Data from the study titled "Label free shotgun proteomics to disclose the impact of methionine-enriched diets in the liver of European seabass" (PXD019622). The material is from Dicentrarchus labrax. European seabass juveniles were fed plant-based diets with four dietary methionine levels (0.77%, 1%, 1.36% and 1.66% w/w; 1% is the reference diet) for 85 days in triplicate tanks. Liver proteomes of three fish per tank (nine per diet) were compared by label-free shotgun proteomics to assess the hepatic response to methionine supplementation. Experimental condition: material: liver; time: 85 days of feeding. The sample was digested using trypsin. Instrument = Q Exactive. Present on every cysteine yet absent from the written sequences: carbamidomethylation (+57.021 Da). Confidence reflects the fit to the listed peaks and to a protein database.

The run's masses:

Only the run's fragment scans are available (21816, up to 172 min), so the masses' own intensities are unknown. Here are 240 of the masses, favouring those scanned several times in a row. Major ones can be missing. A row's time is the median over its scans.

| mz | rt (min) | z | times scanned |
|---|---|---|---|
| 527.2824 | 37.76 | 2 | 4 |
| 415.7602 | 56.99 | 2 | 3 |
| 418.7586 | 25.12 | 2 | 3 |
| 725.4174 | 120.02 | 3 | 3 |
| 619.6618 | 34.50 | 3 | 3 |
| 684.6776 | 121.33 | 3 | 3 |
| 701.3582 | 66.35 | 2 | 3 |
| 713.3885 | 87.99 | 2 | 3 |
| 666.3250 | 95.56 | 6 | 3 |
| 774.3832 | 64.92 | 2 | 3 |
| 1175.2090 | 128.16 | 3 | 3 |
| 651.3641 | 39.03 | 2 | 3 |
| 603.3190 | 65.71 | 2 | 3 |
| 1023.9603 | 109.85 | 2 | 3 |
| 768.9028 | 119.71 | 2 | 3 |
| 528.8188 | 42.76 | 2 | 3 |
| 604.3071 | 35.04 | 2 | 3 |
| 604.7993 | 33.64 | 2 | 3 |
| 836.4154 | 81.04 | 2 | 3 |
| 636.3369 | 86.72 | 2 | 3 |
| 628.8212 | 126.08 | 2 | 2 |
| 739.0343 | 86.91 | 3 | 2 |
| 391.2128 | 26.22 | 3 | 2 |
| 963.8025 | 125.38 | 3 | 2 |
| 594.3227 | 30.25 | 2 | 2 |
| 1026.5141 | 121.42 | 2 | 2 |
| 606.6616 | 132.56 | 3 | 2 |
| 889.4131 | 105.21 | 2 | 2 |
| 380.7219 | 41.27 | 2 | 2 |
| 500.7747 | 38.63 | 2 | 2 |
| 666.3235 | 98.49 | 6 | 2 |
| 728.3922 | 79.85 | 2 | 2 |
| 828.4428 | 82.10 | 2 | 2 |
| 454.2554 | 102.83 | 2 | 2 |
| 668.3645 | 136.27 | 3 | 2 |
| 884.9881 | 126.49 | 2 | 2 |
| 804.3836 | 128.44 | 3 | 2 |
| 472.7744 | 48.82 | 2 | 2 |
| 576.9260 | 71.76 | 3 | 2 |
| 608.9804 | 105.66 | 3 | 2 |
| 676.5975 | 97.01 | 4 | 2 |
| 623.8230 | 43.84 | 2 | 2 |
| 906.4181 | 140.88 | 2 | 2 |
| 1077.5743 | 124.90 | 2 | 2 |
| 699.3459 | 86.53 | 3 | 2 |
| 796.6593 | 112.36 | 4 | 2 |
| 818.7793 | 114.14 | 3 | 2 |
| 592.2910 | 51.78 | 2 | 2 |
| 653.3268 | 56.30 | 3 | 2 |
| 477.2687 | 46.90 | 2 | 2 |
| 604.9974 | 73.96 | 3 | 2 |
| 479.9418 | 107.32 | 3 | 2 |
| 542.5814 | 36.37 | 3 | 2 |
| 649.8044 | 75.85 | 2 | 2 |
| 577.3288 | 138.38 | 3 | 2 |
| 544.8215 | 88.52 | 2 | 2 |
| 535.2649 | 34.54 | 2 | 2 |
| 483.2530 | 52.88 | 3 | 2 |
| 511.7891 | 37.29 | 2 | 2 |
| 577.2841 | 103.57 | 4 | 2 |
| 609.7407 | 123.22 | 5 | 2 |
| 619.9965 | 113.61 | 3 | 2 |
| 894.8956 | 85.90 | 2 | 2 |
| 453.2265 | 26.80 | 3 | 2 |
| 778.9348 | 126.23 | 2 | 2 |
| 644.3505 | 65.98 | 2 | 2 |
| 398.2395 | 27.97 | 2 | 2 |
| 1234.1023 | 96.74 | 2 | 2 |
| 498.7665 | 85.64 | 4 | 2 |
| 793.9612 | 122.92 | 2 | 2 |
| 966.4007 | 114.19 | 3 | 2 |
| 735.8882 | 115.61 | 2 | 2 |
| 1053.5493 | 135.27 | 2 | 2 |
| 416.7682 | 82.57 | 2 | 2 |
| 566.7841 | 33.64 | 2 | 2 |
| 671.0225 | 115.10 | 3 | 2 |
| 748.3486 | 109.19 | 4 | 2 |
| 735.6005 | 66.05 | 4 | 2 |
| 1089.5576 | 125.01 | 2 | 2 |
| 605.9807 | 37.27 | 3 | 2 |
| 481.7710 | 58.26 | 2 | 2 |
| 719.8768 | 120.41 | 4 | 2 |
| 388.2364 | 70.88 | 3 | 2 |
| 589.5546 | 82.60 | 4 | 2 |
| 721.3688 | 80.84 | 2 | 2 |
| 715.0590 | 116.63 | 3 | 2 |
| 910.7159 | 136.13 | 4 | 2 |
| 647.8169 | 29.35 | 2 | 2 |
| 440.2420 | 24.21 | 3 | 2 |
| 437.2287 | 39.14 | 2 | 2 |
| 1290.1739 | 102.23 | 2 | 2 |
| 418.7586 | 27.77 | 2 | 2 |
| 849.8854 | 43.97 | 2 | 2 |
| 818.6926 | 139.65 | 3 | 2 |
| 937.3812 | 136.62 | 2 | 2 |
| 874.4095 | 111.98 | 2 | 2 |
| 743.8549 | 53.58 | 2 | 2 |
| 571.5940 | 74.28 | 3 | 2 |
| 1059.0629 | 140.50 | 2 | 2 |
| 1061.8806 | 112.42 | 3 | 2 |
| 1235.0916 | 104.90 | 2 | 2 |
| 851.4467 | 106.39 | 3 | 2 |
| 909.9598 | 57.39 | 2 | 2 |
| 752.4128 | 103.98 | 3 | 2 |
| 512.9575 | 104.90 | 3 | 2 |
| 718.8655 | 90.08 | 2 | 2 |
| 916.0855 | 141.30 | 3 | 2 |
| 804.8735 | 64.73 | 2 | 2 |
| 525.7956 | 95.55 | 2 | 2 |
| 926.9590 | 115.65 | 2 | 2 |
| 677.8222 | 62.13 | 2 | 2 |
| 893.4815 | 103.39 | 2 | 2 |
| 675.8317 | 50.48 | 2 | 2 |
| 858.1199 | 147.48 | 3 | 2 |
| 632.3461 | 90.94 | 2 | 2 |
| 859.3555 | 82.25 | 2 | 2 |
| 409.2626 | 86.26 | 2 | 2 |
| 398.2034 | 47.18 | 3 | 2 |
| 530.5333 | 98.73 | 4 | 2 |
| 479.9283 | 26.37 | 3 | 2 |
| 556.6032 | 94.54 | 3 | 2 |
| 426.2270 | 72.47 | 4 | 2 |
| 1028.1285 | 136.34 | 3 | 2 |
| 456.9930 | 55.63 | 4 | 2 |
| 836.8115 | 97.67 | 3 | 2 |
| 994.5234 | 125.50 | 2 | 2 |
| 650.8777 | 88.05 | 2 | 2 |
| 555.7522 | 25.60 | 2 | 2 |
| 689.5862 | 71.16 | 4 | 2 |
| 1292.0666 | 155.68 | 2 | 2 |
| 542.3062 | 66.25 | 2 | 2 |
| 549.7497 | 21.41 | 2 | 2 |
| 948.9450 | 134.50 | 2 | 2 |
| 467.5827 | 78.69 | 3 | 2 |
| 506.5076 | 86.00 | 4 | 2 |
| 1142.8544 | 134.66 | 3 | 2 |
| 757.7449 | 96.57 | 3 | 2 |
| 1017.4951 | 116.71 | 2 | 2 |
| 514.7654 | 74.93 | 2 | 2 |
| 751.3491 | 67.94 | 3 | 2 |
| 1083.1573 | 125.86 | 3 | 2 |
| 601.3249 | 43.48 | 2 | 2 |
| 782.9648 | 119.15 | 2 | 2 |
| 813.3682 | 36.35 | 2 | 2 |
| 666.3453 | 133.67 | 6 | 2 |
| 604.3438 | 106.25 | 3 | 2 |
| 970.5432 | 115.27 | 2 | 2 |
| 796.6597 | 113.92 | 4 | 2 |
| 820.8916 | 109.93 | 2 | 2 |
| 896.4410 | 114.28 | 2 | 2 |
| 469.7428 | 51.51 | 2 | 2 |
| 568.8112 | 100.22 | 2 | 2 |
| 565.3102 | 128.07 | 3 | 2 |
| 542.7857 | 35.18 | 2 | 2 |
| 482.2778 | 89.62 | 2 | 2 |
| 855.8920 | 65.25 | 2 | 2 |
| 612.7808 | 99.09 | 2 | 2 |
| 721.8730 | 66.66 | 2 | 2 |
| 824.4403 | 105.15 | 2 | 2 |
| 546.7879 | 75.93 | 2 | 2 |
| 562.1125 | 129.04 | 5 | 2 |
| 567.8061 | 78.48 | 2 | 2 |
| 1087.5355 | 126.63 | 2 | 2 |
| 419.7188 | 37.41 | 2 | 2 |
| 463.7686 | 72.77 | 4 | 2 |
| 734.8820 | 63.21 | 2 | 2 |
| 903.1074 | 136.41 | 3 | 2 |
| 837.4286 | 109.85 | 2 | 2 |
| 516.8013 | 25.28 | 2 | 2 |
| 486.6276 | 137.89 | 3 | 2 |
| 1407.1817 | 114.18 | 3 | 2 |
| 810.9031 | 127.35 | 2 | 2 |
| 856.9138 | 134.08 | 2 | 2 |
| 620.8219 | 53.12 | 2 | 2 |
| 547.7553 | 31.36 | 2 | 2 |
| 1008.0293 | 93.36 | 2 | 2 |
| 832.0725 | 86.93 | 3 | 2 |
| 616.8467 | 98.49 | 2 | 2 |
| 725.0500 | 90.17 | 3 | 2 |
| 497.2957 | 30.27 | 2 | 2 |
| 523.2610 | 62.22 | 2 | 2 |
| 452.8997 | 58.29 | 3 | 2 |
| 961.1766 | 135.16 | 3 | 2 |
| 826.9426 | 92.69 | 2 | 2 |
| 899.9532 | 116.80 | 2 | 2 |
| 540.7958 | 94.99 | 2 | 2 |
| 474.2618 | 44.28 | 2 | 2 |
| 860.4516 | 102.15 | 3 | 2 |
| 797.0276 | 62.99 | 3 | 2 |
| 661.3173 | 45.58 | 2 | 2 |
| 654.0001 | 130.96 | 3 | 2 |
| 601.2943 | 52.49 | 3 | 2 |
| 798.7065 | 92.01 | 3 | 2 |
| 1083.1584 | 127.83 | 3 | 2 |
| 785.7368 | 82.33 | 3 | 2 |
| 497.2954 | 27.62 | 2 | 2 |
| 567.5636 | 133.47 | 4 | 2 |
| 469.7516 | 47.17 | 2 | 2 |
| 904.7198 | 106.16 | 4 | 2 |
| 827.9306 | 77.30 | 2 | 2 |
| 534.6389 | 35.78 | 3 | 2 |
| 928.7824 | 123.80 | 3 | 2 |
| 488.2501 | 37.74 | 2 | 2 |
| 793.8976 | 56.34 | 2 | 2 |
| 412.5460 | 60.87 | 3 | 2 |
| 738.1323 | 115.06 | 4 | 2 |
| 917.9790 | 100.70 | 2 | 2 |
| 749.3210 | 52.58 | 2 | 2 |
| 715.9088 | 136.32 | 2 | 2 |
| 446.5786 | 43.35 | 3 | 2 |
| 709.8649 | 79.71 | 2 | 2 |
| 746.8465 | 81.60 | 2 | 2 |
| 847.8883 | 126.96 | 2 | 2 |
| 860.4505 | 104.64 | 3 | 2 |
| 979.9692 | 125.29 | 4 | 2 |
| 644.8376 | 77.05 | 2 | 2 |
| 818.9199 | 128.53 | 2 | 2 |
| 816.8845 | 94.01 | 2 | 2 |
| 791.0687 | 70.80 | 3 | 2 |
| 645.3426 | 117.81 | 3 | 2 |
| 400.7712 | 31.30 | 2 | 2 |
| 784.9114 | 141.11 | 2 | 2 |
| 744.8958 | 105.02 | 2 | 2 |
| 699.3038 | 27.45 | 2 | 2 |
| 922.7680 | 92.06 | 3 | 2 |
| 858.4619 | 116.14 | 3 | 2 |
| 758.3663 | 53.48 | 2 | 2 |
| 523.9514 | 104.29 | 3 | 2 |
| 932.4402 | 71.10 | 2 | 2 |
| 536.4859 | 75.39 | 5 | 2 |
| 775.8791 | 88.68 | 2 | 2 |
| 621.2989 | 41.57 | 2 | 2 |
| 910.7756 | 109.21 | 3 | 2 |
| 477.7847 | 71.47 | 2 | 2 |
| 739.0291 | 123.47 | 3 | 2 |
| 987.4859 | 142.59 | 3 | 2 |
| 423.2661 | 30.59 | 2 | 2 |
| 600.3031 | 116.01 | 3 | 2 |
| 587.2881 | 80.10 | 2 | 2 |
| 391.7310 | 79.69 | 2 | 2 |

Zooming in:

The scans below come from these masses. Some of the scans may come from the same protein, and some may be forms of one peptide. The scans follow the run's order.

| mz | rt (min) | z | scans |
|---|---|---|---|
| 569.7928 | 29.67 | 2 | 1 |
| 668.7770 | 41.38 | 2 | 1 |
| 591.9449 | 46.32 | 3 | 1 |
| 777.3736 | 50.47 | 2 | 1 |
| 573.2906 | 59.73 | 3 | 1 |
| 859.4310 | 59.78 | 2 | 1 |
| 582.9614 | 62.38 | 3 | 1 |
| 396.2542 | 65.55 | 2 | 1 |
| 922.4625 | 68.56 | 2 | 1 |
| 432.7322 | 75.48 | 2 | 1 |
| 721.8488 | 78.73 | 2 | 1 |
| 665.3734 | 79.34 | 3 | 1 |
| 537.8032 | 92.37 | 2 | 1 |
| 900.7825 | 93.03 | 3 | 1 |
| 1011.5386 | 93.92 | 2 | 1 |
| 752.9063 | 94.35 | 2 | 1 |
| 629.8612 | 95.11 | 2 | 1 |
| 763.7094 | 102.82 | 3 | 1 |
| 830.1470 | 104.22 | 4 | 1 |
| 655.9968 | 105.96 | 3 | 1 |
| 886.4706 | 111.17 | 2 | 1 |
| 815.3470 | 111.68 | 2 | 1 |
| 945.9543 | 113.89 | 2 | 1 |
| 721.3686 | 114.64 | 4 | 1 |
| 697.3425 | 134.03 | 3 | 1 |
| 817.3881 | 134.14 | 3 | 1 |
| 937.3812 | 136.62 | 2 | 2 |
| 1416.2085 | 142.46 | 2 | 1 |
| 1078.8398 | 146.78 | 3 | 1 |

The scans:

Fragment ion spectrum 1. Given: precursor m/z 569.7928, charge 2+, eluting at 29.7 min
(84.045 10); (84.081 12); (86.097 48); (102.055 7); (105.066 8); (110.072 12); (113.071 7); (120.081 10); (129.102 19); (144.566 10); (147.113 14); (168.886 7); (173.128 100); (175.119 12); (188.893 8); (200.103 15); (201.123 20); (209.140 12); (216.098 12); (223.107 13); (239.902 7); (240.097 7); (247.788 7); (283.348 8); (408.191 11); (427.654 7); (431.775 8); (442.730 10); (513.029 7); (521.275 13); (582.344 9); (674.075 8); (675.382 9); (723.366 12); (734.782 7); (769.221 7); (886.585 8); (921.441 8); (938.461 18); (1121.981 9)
Annotation:
84.08: K-17 immonium
86.10: L/I immonium
129.10: y1-18
147.11: y1
173.13: a2
201.12: b2
216.10: internal TN
408.19: y3
521.28: y4
723.37: y6
921.44: y8-17
938.46: y8
Leading candidate: SITNTTLCTK
Match confidence: 99%

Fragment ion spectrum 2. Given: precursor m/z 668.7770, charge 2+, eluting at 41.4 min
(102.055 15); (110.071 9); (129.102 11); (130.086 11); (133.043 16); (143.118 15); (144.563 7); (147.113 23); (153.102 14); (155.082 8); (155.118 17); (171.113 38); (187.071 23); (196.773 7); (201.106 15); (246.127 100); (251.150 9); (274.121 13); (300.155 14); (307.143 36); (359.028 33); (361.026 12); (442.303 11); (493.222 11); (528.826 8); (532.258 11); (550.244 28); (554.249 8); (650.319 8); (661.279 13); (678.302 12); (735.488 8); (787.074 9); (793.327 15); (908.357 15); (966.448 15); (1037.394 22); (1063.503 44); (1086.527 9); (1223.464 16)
Annotation:
102.06: E immonium
129.10: y1-18
130.09: y1-17
133.04: C(cam) immonium
143.12: a2
147.11: y1
153.10: b2-18
171.11: b2
187.07: internal GE
300.16: b3
307.14: y2
493.22: y3
550.24: y4
661.28: y5-17
678.30: y5
793.33: y6
908.36: y7
1037.39: y8
1223.46: y10
Leading candidate: IGEEDDQGWCK
Match confidence: 99%

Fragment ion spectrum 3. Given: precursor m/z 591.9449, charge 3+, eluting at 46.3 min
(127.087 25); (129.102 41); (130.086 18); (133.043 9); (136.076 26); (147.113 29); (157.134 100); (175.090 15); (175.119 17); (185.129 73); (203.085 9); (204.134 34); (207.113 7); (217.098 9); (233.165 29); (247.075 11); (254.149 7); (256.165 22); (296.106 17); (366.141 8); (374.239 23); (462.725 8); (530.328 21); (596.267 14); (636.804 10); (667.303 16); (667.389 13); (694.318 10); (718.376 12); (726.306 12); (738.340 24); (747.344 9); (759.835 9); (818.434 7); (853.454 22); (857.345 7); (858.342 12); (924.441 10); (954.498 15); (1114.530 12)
Annotation:
129.10: y1-18
130.09: y1-17
133.04: C(cam) immonium
147.11: y1
157.13: a2
175.09: internal AM-28
185.13: b2
203.09: internal AM
204.13: y2
247.08: internal MD
256.17: b3
374.24: y4
530.33: y6
636.80: y13^2+
667.39: y7
694.32: y14^2+
759.84: y15^2+
853.45: y9
954.50: y10
1114.53: y11
Leading candidate: ALAMDGTCTGEHGVGLGK
Match confidence: 99%

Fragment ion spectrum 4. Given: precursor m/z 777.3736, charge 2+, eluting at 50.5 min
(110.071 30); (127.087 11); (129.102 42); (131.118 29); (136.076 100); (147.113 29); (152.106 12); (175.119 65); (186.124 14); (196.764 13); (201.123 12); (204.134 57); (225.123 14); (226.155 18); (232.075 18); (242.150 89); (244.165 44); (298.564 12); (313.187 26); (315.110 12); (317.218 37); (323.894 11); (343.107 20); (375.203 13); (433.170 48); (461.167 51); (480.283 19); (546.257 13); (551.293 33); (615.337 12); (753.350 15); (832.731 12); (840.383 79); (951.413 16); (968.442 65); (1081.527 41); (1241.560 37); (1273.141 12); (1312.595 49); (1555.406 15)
Annotation:
136.08: Y immonium
175.12: y1
225.12: b2-17
232.08: internal AC
242.15: b2
313.19: b3
551.29: y4
753.35: y6
840.38: y7
951.41: y8-17
968.44: y8
1081.53: y9
1241.56: y10
1312.60: y11
Leading candidate: LQACLQSSDVNYR
Match confidence: 99%

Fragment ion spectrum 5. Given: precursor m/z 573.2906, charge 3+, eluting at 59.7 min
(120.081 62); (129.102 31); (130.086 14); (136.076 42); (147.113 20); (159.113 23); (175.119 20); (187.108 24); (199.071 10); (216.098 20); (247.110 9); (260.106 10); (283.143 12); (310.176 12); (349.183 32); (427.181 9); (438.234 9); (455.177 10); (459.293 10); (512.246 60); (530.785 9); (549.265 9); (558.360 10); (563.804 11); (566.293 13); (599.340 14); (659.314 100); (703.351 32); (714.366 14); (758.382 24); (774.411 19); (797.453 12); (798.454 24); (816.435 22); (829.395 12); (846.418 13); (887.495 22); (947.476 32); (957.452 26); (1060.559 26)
Annotation:
129.10: y1-18
130.09: y1-17
136.08: Y immonium
147.11: y1
159.11: a2
187.11: b2
310.18: y2
427.18: b4-17
438.23: y3
530.79: y8^2+
549.27: y4-17
566.29: y4
703.35: y5
816.44: y6
947.48: y7
1060.56: y8
Leading candidate: VSQEDVLMLHQQYK
Match confidence: 99%

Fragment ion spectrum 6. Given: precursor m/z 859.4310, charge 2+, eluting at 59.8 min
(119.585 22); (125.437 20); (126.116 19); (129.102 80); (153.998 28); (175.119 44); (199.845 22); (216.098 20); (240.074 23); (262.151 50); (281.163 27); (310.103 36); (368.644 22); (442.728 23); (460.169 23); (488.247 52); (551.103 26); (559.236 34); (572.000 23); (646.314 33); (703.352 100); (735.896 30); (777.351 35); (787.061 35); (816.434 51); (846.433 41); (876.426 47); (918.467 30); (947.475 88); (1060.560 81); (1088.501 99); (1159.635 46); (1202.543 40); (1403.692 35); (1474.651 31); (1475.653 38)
The same neutral mass as scan 5, at another charge and at about the same time. Shared peaks include scan 5's y5, y6, y7 and y8.
Annotation:
129.10: y1-18
460.17: internal SQED
559.24: b5
703.35: y5
816.43: y6
947.48: y7
1060.56: y8
1159.64: y9
1403.69: y11
Leading candidate: VSQEDVLMLHQQYK
Match confidence: 90%

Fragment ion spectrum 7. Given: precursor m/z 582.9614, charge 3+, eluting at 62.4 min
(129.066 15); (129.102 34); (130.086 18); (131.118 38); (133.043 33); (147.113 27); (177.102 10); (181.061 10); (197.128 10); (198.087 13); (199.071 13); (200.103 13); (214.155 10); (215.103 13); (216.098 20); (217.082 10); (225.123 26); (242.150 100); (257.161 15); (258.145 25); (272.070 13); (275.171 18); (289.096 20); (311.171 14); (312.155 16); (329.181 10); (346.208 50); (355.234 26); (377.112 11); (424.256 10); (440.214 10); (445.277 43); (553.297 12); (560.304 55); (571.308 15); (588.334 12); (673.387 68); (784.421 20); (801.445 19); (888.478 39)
Annotation:
129.10: y1-18
130.09: y1-17
133.04: C(cam) immonium
147.11: y1
198.09: internal QS-18
199.07: internal SE-18
200.10: internal AQ
214.16: a2
215.10: internal DV
216.10: internal QS
217.08: internal SE
225.12: b2-17
242.15: b2
257.16: y2-18
258.15: y2-17
275.17: y2
289.10: internal CQ
329.18: y3-17
346.21: y3
355.23: b3
377.11: internal SEC
424.26: b4-18
445.28: y4
553.30: b5-18
560.30: y5
571.31: b5
673.39: y6
784.42: y7-17
801.45: y7
888.48: y8
Leading candidate: LQLSECQSQLDVAQK
Match confidence: 99%

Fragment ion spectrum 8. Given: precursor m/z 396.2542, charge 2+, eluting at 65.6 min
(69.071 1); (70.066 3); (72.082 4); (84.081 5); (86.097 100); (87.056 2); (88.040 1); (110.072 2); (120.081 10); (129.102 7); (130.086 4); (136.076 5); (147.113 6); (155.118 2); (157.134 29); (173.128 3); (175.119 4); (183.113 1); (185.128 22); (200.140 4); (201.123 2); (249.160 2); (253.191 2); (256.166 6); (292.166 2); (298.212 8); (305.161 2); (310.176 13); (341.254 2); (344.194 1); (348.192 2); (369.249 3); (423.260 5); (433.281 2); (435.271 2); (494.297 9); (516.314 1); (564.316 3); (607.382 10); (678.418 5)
Annotation:
84.08: K-17 immonium
86.10: L/I immonium
129.10: y1-18
130.09: y1-17
136.08: Y immonium
147.11: y1
157.13: a2
185.13: b2
256.17: internal AIA
292.17: y2-18
298.21: b3
310.18: y2
341.25: a4
348.19: internal ALY
369.25: b4
423.26: y3
494.30: y4
607.38: y5
678.42: y6
Leading candidate: LAIALYK
Match confidence: 99%

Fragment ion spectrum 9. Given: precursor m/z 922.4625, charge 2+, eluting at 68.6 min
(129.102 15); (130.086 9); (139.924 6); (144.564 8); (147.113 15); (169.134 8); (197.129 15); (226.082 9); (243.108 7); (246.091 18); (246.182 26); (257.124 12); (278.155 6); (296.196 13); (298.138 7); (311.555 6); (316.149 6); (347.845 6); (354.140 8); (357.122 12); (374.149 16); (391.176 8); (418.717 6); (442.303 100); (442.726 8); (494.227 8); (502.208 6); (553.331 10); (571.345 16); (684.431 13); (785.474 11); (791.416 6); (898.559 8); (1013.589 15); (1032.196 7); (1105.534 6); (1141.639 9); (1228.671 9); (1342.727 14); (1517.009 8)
Annotation:
129.10: y1-18
130.09: y1-17
147.11: y1
169.13: internal PV-28
197.13: internal PV
243.11: internal NQ
246.09: b2
246.18: y2
257.12: internal QQ
296.20: internal PVV
357.12: b3-17
374.15: b3
442.30: y4
502.21: b4
553.33: y5-18
571.35: y5
684.43: y6
785.47: y7
791.42: y14-17^2+
898.56: y8
1013.59: y9
1141.64: y10
1228.67: y11
1342.73: y12
Leading candidate: MNQQNSQDLTLEPVVK
Match confidence: 99%

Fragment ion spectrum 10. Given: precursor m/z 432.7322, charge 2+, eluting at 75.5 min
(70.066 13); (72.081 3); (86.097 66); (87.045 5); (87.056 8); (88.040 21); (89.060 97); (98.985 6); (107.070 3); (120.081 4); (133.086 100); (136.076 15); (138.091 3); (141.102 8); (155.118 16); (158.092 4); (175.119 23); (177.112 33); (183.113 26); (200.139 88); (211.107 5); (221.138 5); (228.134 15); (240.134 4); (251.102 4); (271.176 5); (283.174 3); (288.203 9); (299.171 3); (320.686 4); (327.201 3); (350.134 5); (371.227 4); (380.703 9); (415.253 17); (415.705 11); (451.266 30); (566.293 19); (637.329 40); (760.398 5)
Annotation:
86.10: L/I immonium
87.06: a1
88.04: D immonium
136.08: Y immonium
158.09: y1-17
175.12: y1
200.14: a2
211.11: b2-17
228.13: b2
271.18: a3
288.20: y2
299.17: b3
350.13: internal ADY
451.27: y3
566.29: y4
637.33: y5
Leading candidate: NLADYLR
Match confidence: 99%

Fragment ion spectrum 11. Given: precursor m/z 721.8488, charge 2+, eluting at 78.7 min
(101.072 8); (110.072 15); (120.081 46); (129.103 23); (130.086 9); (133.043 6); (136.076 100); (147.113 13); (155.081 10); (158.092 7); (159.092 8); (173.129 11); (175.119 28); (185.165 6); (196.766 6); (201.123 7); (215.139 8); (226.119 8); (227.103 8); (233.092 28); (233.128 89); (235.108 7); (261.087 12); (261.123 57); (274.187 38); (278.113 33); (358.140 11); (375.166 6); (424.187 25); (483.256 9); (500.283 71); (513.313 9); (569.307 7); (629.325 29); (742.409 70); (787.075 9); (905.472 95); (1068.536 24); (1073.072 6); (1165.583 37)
Annotation:
136.08: Y immonium
158.09: y1-17
175.12: y1
227.10: internal EP
233.13: internal PY-28
261.09: b2-17
261.12: internal PY
274.19: y2
278.11: b2
358.14: b3-17
375.17: b3
424.19: internal PYY
483.26: y4-17
500.28: y4
629.33: y5
742.41: y6
905.47: y7
1068.54: y8
1165.58: y9
Leading candidate: YNPYYLEPEVR
Match confidence: 99%

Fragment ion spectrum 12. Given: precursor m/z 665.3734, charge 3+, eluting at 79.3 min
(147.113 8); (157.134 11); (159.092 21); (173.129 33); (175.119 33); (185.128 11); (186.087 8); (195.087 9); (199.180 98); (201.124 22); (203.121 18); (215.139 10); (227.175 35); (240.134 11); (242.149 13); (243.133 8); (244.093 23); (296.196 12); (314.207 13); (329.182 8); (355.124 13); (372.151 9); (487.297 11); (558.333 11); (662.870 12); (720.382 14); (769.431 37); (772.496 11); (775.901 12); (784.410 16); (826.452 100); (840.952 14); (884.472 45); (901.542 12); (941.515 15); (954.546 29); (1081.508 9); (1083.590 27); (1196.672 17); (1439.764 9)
Annotation:
157.13: internal LA-28
173.13: internal LS-28
175.12: y1
185.13: internal LA
186.09: internal NA
199.18: a2
201.12: internal LS
215.14: internal LE-28
227.18: b2
242.15: internal LQ
243.13: internal LE
244.09: internal QD
296.20: b3-18
314.21: b3
329.18: internal SLQ
372.15: internal QDQ
487.30: y4
558.33: y5
662.87: y12^2+
720.38: y13^2+
769.43: y7
775.90: y14-17^2+
784.41: y14^2+
826.45: y8
840.95: y15^2+
884.47: y16^2+
954.55: y9
1083.59: y10
1196.67: y11
1439.76: y13
Leading candidate: ILSLQDQLEKGPNAQLAR
Match confidence: 99%

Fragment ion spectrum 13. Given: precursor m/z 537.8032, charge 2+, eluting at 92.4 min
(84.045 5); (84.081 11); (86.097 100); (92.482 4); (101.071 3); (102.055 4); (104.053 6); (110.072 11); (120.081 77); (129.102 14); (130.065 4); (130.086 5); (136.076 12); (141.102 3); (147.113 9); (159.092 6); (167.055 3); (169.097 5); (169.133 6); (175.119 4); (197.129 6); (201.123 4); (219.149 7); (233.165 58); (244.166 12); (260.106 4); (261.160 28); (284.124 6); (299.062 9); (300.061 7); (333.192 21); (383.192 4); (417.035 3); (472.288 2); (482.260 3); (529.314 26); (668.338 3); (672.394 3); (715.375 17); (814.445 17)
Annotation:
84.05: E-18 immonium
84.08: K-17 immonium
86.10: L/I immonium
102.06: E immonium
120.08: F immonium
129.10: y1-18
130.09: y1-17
147.11: y1
159.09: W immonium
169.13: internal PV-28
197.13: internal PV
233.17: a2
261.16: b2
284.12: internal GEP
333.19: y2
383.19: internal VGEP
529.31: y4
715.38: y6
814.45: y7
Leading candidate: LFVGEPVWK
Match confidence: 99%

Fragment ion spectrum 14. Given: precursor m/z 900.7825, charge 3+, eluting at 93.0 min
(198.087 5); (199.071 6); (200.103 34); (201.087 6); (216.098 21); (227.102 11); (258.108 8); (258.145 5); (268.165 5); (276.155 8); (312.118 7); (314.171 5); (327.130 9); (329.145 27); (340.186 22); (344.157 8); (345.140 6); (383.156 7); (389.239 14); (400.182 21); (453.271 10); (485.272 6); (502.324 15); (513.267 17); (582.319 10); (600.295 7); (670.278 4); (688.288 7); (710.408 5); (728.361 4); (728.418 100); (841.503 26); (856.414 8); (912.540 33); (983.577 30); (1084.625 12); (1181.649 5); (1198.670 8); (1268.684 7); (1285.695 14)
Annotation:
198.09: internal SQ-18
200.10: b2
201.09: internal EA
216.10: internal SQ
227.10: internal PE
258.11: internal QE
258.15: y2-18
276.16: y2
312.12: b3-17
314.17: internal EAL
327.13: internal SQE-18
329.15: b3
340.19: internal LPE
344.16: internal SQQ
345.14: internal SQE
383.16: b4-17
389.24: y3
400.18: b4
453.27: internal LPEL
485.27: a5
502.32: y4
513.27: b5
600.30: b6
710.41: y6-18
728.36: b7
728.42: y6
841.50: y7
856.41: b8
912.54: y8
983.58: y9
1084.63: y10
1181.65: y11-17
1198.67: y11
1268.68: y12-17
1285.70: y12
Leading candidate: AQEALSQQSQESQSNTAALPELLEK
Match confidence: 99%

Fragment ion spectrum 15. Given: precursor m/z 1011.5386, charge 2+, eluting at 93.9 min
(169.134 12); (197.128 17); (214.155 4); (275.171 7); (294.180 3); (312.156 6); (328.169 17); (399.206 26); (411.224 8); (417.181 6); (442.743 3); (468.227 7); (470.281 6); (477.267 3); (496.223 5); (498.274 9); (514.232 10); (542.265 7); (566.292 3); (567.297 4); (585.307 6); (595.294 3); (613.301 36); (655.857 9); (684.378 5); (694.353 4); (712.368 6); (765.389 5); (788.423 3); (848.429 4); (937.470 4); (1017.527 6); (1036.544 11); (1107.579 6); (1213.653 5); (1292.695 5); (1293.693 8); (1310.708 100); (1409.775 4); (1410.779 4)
Annotation:
169.13: internal VP-28
197.13: internal VP
275.17: y3
294.18: internal VPP
312.16: b3
328.17: internal PVM
399.21: internal PVMA
411.22: b4
498.27: internal PVMAV
542.27: b5
566.29: internal PPVGSQ
585.31: a6
595.29: b6-18
613.30: b6
655.86: y14^2+
684.38: a7
694.35: b7-18
712.37: b7
1017.53: y11
1213.65: y13
1292.70: y14-18
1293.69: y14-18 M+1
1310.71: y14
1409.78: y15
1410.78: y15 M+1
Leading candidate: DVPVMAVPPVGSQQATAVAGK
Match confidence: 90%

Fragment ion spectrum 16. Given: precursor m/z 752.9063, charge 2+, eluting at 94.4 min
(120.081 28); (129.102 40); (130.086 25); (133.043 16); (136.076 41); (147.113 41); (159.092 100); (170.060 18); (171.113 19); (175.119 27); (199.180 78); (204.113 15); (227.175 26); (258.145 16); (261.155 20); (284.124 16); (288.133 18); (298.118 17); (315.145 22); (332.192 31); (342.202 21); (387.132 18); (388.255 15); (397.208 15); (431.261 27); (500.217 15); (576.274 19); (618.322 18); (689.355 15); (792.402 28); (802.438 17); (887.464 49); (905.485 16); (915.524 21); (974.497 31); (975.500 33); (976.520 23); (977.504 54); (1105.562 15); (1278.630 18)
Annotation:
120.08: F immonium
129.10: y1-18
130.09: y1-17
147.11: y1
199.18: a2
227.18: b2
261.16: y2
332.19: y3
342.20: b3
431.26: y4
977.50: y9
1278.63: y12
Leading candidate: ILDSVGDNFIVANK
Match confidence: 99%

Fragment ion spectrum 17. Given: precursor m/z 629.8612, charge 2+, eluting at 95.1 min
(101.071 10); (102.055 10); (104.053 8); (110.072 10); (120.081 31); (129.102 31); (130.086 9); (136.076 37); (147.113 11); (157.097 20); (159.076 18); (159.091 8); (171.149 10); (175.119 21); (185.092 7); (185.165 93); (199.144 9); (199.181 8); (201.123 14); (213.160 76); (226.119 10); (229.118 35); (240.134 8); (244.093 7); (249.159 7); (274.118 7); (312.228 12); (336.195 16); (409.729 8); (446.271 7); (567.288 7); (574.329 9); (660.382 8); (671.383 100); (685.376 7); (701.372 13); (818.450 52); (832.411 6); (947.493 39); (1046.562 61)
Annotation:
101.07: Q immonium
102.06: E immonium
120.08: F immonium
171.15: internal VV-28
175.12: y1
185.17: a2
199.14: internal VV
201.12: internal VE-28
213.16: b2
226.12: internal PQ
229.12: internal VE
312.23: b3
336.20: y6^2+
409.73: y7^2+
446.27: y4
574.33: y5
671.38: y6
818.45: y7
947.49: y8
1046.56: y9
Leading candidate: IVVEFPQGLTR
Match confidence: 99%

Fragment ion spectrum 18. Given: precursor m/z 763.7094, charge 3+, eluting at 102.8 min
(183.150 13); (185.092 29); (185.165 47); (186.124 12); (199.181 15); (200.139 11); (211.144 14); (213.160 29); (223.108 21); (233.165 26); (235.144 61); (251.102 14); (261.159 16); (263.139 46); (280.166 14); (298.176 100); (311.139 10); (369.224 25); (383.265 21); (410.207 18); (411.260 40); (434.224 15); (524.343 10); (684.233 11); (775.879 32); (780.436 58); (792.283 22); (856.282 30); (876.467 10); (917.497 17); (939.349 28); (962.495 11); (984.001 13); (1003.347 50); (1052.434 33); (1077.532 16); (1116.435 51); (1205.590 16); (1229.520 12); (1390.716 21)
Annotation:
235.14: a2
263.14: b2
280.17: internal PSL-18
298.18: internal PSL
369.22: y3
410.21: b3
775.88: y14^2+
780.44: y7
917.50: y8
1077.53: y9
Leading candidate: VYFITDPAGTFCHPSLNPPR
Match confidence: 90%

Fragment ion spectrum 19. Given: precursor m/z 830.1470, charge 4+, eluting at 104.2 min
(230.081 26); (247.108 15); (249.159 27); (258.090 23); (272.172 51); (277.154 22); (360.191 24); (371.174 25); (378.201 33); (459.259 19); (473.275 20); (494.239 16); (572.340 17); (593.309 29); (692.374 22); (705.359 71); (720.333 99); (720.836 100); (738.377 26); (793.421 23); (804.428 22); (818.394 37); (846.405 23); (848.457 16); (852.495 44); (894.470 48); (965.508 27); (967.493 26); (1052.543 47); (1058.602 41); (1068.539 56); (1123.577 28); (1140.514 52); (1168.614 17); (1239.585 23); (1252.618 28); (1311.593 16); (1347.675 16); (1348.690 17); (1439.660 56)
Annotation:
272.17: y2
720.33: y16^2+
720.84: y16^2+ M+1
818.39: y18^2+
846.41: y9
1311.59: b11
1439.66: y16
Leading candidate: MDKEYLSLMAELGEAPVPTSGGGHSSTQGGGPR via the M+1 peak
Match confidence: 60%

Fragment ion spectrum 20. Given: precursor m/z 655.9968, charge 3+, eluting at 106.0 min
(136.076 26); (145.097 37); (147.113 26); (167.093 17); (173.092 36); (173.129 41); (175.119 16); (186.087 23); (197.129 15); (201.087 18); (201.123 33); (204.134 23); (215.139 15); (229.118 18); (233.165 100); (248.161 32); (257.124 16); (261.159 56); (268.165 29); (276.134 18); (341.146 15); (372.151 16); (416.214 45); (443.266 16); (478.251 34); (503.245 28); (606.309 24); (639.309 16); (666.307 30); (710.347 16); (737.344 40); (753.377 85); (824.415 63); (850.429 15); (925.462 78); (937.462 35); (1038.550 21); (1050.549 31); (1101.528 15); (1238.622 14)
Annotation:
145.10: a2
147.11: y1
173.09: b2
186.09: internal AN
197.13: internal TI-18
201.09: internal AE
201.12: internal ID-28
215.14: internal TI
229.12: internal ID
248.16: y2
257.12: internal ANA
268.17: b3-18
276.13: internal FQ
372.15: internal DANA
478.25: y4
606.31: y5
639.31: b7-18
710.35: b8-18
753.38: y6
824.42: y7
925.46: y8
1038.55: y9
1238.62: y11
Leading candidate: ATIDANAAAELTAFQTETK
Match confidence: 99%

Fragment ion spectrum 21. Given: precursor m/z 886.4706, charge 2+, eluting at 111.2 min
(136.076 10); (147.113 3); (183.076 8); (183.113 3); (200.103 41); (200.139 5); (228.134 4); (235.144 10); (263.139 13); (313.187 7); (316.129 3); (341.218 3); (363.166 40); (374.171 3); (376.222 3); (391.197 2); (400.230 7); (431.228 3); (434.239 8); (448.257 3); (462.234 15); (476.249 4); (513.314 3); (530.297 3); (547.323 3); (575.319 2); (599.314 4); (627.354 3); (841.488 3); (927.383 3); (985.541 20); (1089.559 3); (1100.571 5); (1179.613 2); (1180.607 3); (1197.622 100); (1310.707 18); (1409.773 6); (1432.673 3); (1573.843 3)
Annotation:
136.08: Y immonium
183.08: b2-17
200.10: b2
200.14: internal LN-28
228.13: internal LN
235.14: internal YV-28
263.14: internal YV
341.22: internal LNI
363.17: b3
376.22: internal YVL
391.20: internal QYV
400.23: y4
434.24: a4
462.23: b4
513.31: y5
547.32: a5
575.32: b5
599.31: y12^2+
627.35: y6
841.49: y8
985.54: y10
1100.57: y11
1179.61: y12-18
1180.61: y12-18 M+1
1197.62: y12
1310.71: y13
1409.77: y14
Leading candidate: AQYVLPDGSTLNIGPAR
Match confidence: 99%

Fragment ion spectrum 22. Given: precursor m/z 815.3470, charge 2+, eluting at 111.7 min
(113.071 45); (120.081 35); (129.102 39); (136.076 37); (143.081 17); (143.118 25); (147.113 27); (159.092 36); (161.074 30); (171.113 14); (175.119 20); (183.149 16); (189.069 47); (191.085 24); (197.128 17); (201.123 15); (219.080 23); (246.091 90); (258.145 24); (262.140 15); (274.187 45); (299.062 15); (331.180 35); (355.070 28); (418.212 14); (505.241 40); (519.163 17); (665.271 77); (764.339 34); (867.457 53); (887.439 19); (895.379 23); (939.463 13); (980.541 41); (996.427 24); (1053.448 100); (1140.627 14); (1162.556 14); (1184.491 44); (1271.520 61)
Annotation:
129.10: y1-18
143.12: internal GL-28
147.11: y1
159.09: W immonium
161.07: a2
171.11: internal GL
189.07: b2
191.09: internal SM-28
201.12: internal LS
219.08: internal SM
246.09: b3
258.15: internal GLS
262.14: y2
505.24: y4
519.16: internal CGWD
665.27: y5
764.34: y6
895.38: y7
996.43: y8
1053.45: y9
1184.49: y10
1271.52: y11
Leading candidate: GMGLSMGTMVCGWDK
Match confidence: 99%

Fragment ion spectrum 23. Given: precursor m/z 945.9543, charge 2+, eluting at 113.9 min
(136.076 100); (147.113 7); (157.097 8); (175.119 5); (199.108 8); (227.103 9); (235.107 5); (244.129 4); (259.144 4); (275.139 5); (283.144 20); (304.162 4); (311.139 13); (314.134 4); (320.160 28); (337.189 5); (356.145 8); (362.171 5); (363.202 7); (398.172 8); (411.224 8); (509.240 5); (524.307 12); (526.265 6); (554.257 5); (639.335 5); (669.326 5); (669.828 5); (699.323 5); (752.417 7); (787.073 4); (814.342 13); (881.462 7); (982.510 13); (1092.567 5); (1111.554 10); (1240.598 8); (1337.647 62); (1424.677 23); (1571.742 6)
Annotation:
136.08: Y immonium
147.11: y1
157.10: b2
199.11: internal PE-28
227.10: internal PE
235.11: internal FS
283.14: internal YF-28
311.14: internal YF
314.13: internal SPE
320.16: b3
356.15: internal PEE
398.17: internal YFS
411.22: y3
524.31: y4
526.27: a5
554.26: b5
639.34: y5
669.33: y11^2+
669.83: y11^2+ M+1
699.32: internal PEETEL
752.42: y6
881.46: y7
982.51: y8
1111.55: y9
1240.60: y10
1337.65: y11
1424.68: y12
1571.74: y13
Leading candidate: GVYFSPEETELDLTYK
Match confidence: 99%

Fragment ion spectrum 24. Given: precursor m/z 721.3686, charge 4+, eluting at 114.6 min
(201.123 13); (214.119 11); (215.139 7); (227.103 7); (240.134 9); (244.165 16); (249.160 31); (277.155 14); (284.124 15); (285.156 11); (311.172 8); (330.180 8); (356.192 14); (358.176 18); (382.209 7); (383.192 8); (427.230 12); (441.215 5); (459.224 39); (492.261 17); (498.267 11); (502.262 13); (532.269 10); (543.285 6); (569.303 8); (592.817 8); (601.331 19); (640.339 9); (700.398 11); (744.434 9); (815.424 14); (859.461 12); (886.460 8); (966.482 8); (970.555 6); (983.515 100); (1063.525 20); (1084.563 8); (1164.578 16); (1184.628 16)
Annotation:
214.12: b3
285.16: b4
356.19: b5
427.23: b6
498.27: b7
569.30: b8
592.82: y11^2+
640.34: b9
744.43: y7
859.46: y8
1184.63: y11
Leading candidate: AAAAAAAAAAAAAASALSSEEPEVN(+0.98)GSKPISR
Match confidence: 90%

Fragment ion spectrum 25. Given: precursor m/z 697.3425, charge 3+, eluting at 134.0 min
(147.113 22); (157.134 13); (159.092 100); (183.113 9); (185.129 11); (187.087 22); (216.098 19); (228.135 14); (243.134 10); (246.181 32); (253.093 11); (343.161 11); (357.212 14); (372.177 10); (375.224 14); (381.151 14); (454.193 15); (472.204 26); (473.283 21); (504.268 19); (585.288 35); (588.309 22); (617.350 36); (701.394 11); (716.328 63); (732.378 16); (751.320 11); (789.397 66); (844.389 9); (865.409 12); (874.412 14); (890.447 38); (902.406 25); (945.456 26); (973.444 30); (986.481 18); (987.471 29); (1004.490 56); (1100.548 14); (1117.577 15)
Annotation:
147.11: y1
157.13: internal AL-28
159.09: W immonium
185.13: internal AL
216.10: internal NT
228.14: internal LN
243.13: internal EL
246.18: y2
343.16: b3
357.21: y3-18
372.18: internal LEE
375.22: y3
454.19: b4-18
472.20: b4
504.27: y4
585.29: b5
617.35: y5
716.33: b6
732.38: y6
789.40: y7
874.41: a7
890.45: y8
902.41: b7
945.46: a8
973.44: b8
986.48: y9-18
987.47: y9-17
1004.49: y9
1100.55: y10-17
1117.58: y10
Leading candidate: (+42.01)-GDKELMWALNTGDLEEVK
Match confidence: 99%

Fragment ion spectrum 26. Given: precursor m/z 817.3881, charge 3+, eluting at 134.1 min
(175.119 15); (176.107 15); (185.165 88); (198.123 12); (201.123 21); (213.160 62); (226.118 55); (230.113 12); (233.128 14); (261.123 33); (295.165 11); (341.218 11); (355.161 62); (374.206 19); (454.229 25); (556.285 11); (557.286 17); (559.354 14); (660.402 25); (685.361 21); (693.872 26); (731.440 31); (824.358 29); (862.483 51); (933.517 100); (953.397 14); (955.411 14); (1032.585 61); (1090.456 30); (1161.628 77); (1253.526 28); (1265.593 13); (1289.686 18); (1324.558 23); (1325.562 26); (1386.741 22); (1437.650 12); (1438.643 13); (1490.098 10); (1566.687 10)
Annotation:
175.12: y1
185.17: a2
213.16: b2
824.36: y7
953.40: y8
955.41: y16^2+
1090.46: y9
1253.53: y10
1324.56: y11
1325.56: y11 M+1
1437.65: y12
1438.64: y12 M+1
1566.69: y13
Leading candidate: LVVTQEDVELAYHEAMMNMAR
Match confidence: 99%
Apparently also in the isolation window: FTPQEVAMATVTALR/2 at m/z 817.93, with y5 559.35, y6 660.40, y7 731.44, y8 862.48, y9 933.52, y10 1032.59, y11 1161.63, y12 1289.69, y13 1386.74

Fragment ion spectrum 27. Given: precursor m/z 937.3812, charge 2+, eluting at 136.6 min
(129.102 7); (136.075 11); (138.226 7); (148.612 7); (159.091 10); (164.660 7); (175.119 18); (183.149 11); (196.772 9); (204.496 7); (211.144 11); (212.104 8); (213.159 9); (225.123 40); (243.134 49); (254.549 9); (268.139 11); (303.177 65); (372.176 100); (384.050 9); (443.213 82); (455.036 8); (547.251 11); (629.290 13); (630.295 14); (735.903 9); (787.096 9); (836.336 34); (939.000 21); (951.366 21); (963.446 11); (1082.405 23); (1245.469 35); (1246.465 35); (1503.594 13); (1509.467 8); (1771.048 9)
Annotation:
136.08: Y immonium
159.09: W immonium
175.12: y1
225.12: b2-18
243.13: b2
303.18: y2
372.18: b3
443.21: b4
547.25: y4
629.29: b5
836.34: y7
951.37: y8
1082.41: y9
1245.47: y10
1246.47: y10 M+1
Leading candidate: (+42.01)-SIEAWYMDSSDEDQR
Match confidence: 99%

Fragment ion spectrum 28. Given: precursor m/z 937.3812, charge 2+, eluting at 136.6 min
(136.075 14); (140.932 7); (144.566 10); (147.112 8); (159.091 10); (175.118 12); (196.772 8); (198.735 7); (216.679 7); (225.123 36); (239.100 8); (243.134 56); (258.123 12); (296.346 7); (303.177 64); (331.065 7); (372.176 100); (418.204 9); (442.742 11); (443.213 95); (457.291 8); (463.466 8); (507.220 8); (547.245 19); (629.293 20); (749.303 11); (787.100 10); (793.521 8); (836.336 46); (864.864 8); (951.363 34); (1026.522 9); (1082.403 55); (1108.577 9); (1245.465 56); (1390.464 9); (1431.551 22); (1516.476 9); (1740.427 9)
The same precursor as scan 27 and at about the same time. Shared peaks include that scan's b5, y1, y2, y4, y7, y8, y9 and y10.
Annotation:
136.08: Y immonium
159.09: W immonium
175.12: y1
225.12: b2-18
243.13: b2
258.12: internal AW
303.18: y2
372.18: b3
418.20: y3
443.21: b4
547.25: y4
629.29: b5
749.30: y6
836.34: y7
951.36: y8
1082.40: y9
1245.47: y10
1431.55: y11
Leading candidate: (+42.01)-SIEAWYMDSSDEDQR
Match confidence: 99%

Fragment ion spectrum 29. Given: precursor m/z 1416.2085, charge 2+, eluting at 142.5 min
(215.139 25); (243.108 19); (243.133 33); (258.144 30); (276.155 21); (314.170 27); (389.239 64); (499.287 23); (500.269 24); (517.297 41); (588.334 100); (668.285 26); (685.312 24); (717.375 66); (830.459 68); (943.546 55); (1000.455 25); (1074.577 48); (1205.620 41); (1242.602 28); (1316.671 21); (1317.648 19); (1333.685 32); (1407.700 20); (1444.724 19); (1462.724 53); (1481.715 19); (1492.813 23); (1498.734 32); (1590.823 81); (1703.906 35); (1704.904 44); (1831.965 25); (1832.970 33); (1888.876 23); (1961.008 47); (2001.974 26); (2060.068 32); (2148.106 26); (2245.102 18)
Annotation:
215.14: a2
243.11: internal NQ
243.13: b2
258.14: y2-18
276.16: y2
314.17: b3
389.24: y3
499.29: y4-18
500.27: y4-17
517.30: y4
588.33: y5
668.29: b6-17
685.31: b6
717.38: y6
830.46: y7
943.55: y8
1000.46: b9
1074.58: y9
1205.62: y10
1333.69: y11
1407.70: precursor-17^2+
1444.72: y12-18
1462.72: y12
1481.72: b13-17
1498.73: b13
1590.82: y13
1703.91: y14
1704.90: y14 M+1
1831.97: y15
1832.97: y15 M+1
1888.88: b16
1961.01: y16
2001.97: b17
2060.07: y17
Leading candidate: LEAENQSVEQLKEQMMLLEAQLEK
Match confidence: 99%

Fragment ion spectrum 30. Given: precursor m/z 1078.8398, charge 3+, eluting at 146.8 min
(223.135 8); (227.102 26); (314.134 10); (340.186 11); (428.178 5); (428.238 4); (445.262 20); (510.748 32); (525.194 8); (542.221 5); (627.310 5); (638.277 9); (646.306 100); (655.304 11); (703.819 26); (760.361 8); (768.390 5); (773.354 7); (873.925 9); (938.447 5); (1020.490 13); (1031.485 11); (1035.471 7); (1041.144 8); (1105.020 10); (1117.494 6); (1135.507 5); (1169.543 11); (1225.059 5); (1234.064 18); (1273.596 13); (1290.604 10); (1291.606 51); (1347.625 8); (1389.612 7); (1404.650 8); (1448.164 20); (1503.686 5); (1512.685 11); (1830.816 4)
Annotation: no assignments
Leading candidate: unidentified

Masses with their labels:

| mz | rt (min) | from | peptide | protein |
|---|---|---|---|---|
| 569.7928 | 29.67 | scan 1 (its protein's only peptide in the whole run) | SITNTTLCTK | sf1 (rests on one peptide) |
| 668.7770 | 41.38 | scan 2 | IGEEDDQGWCK | pacsin2 |
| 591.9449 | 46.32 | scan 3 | ALAMDGTCTGEHGVGLGK | ldhd |
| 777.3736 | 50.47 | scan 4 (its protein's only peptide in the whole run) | LQACLQSSDVNYR | ifrd2 (rests on one peptide) |
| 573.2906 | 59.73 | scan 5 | VSQEDVLMLHQQYK | Proteasome subunit beta (A0A8C4NR21) |
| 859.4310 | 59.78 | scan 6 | VSQEDVLMLHQQYK | Proteasome subunit beta (A0A8C4NR21) |
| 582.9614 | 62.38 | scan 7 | LQLSECQSQLDVAQK | Ribosome binding protein 1a (A0A8C4DB07) |
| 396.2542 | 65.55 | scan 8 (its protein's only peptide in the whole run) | LAIALYK | ctsk (rests on one peptide) |
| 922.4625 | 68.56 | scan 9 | MNQQNSQDLTLEPVVK | hspa4a |
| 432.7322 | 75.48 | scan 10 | NLADYLR | beta 2 |
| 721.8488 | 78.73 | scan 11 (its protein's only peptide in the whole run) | YNPYYLEPEVR | mrps7 (rests on one peptide) |
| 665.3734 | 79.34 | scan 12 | ILSLQDQLEKGPNAQLAR | Ribosome binding protein 1a (A0A8C4DB07) |
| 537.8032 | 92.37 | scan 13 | LFVGEPVWK | ADI1 |
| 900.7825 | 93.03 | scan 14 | AQEALSQQSQESQSNTAALPELLEK | Ribosome binding protein 1a (A0A8C4DB07) |
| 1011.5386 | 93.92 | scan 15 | DVPVMAVPPVGSQQATAVAGK | Ribosome binding protein 1a (A0A8C4DB07) |
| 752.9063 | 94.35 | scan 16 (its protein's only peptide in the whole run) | ILDSVGDNFIVANK | insrb (rests on one peptide) |
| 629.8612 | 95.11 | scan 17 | IVVEFPQGLTR | Cell adhesion molecule 1 (A0A8C4E7R9) |
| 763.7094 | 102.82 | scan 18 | VYFITDPAGTFCHPSLNPPR | Dila-TPN |
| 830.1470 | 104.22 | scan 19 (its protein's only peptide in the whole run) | MDKEYLSLMAELGEAPVPTSGGGHSSTQGGGPR via the M+1 peak (uncertain) | sf1, if the peptide is right (rests on one peptide) |
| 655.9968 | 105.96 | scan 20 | ATIDANAAAELTAFQTETK | Ribosome binding protein 1a (A0A8C4DB07) |
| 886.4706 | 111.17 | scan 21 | AQYVLPDGSTLNIGPAR | actr1b |
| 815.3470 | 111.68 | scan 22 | GMGLSMGTMVCGWDK | Proteasome subunit beta (A0A8C4NR21) |
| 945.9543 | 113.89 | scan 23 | GVYFSPEETELDLTYK | Glucose-6-phosphate 1-dehydrogenase (A0A8C4NZR9) |
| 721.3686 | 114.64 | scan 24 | AAAAAAAAAAAAAASALSSEEPEVN(+0.98)GSKPISR | ktn1 |
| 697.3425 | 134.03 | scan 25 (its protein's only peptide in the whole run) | (+42.01)-GDKELMWALNTGDLEEVK | mtpn (rests on one peptide) |
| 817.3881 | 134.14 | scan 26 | LVVTQEDVELAYHEAMMNMAR | sephs1 |
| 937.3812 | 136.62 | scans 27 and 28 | (+42.01)-SIEAWYMDSSDEDQR | ADI1 |
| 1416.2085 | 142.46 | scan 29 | LEAENQSVEQLKEQMMLLEAQLEK | Ribosome binding protein 1a (A0A8C4DB07) |
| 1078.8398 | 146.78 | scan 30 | unassigned | - |

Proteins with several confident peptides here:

- Scans 5, 6 and 22: 2 peptides of Proteasome subunit beta (A0A8C4NR21). These scans cover residues 178-192 and 273-286 of its 289 residues.
- Scans 7, 12, 14, 15, 20 and 29: 6 peptides of Ribosome binding protein 1a (A0A8C4DB07). These scans cover residues 314-334, 494-511, 805-823, 850-874, 938-961 and 977-991 of its 1160 residues.
- Scans 13, 27 and 28: 2 peptides of Acireductone dioxygenase (ADI1, A0A8C4EKU5). These scans cover residues 2-16 and 149-157 of its 179 residues.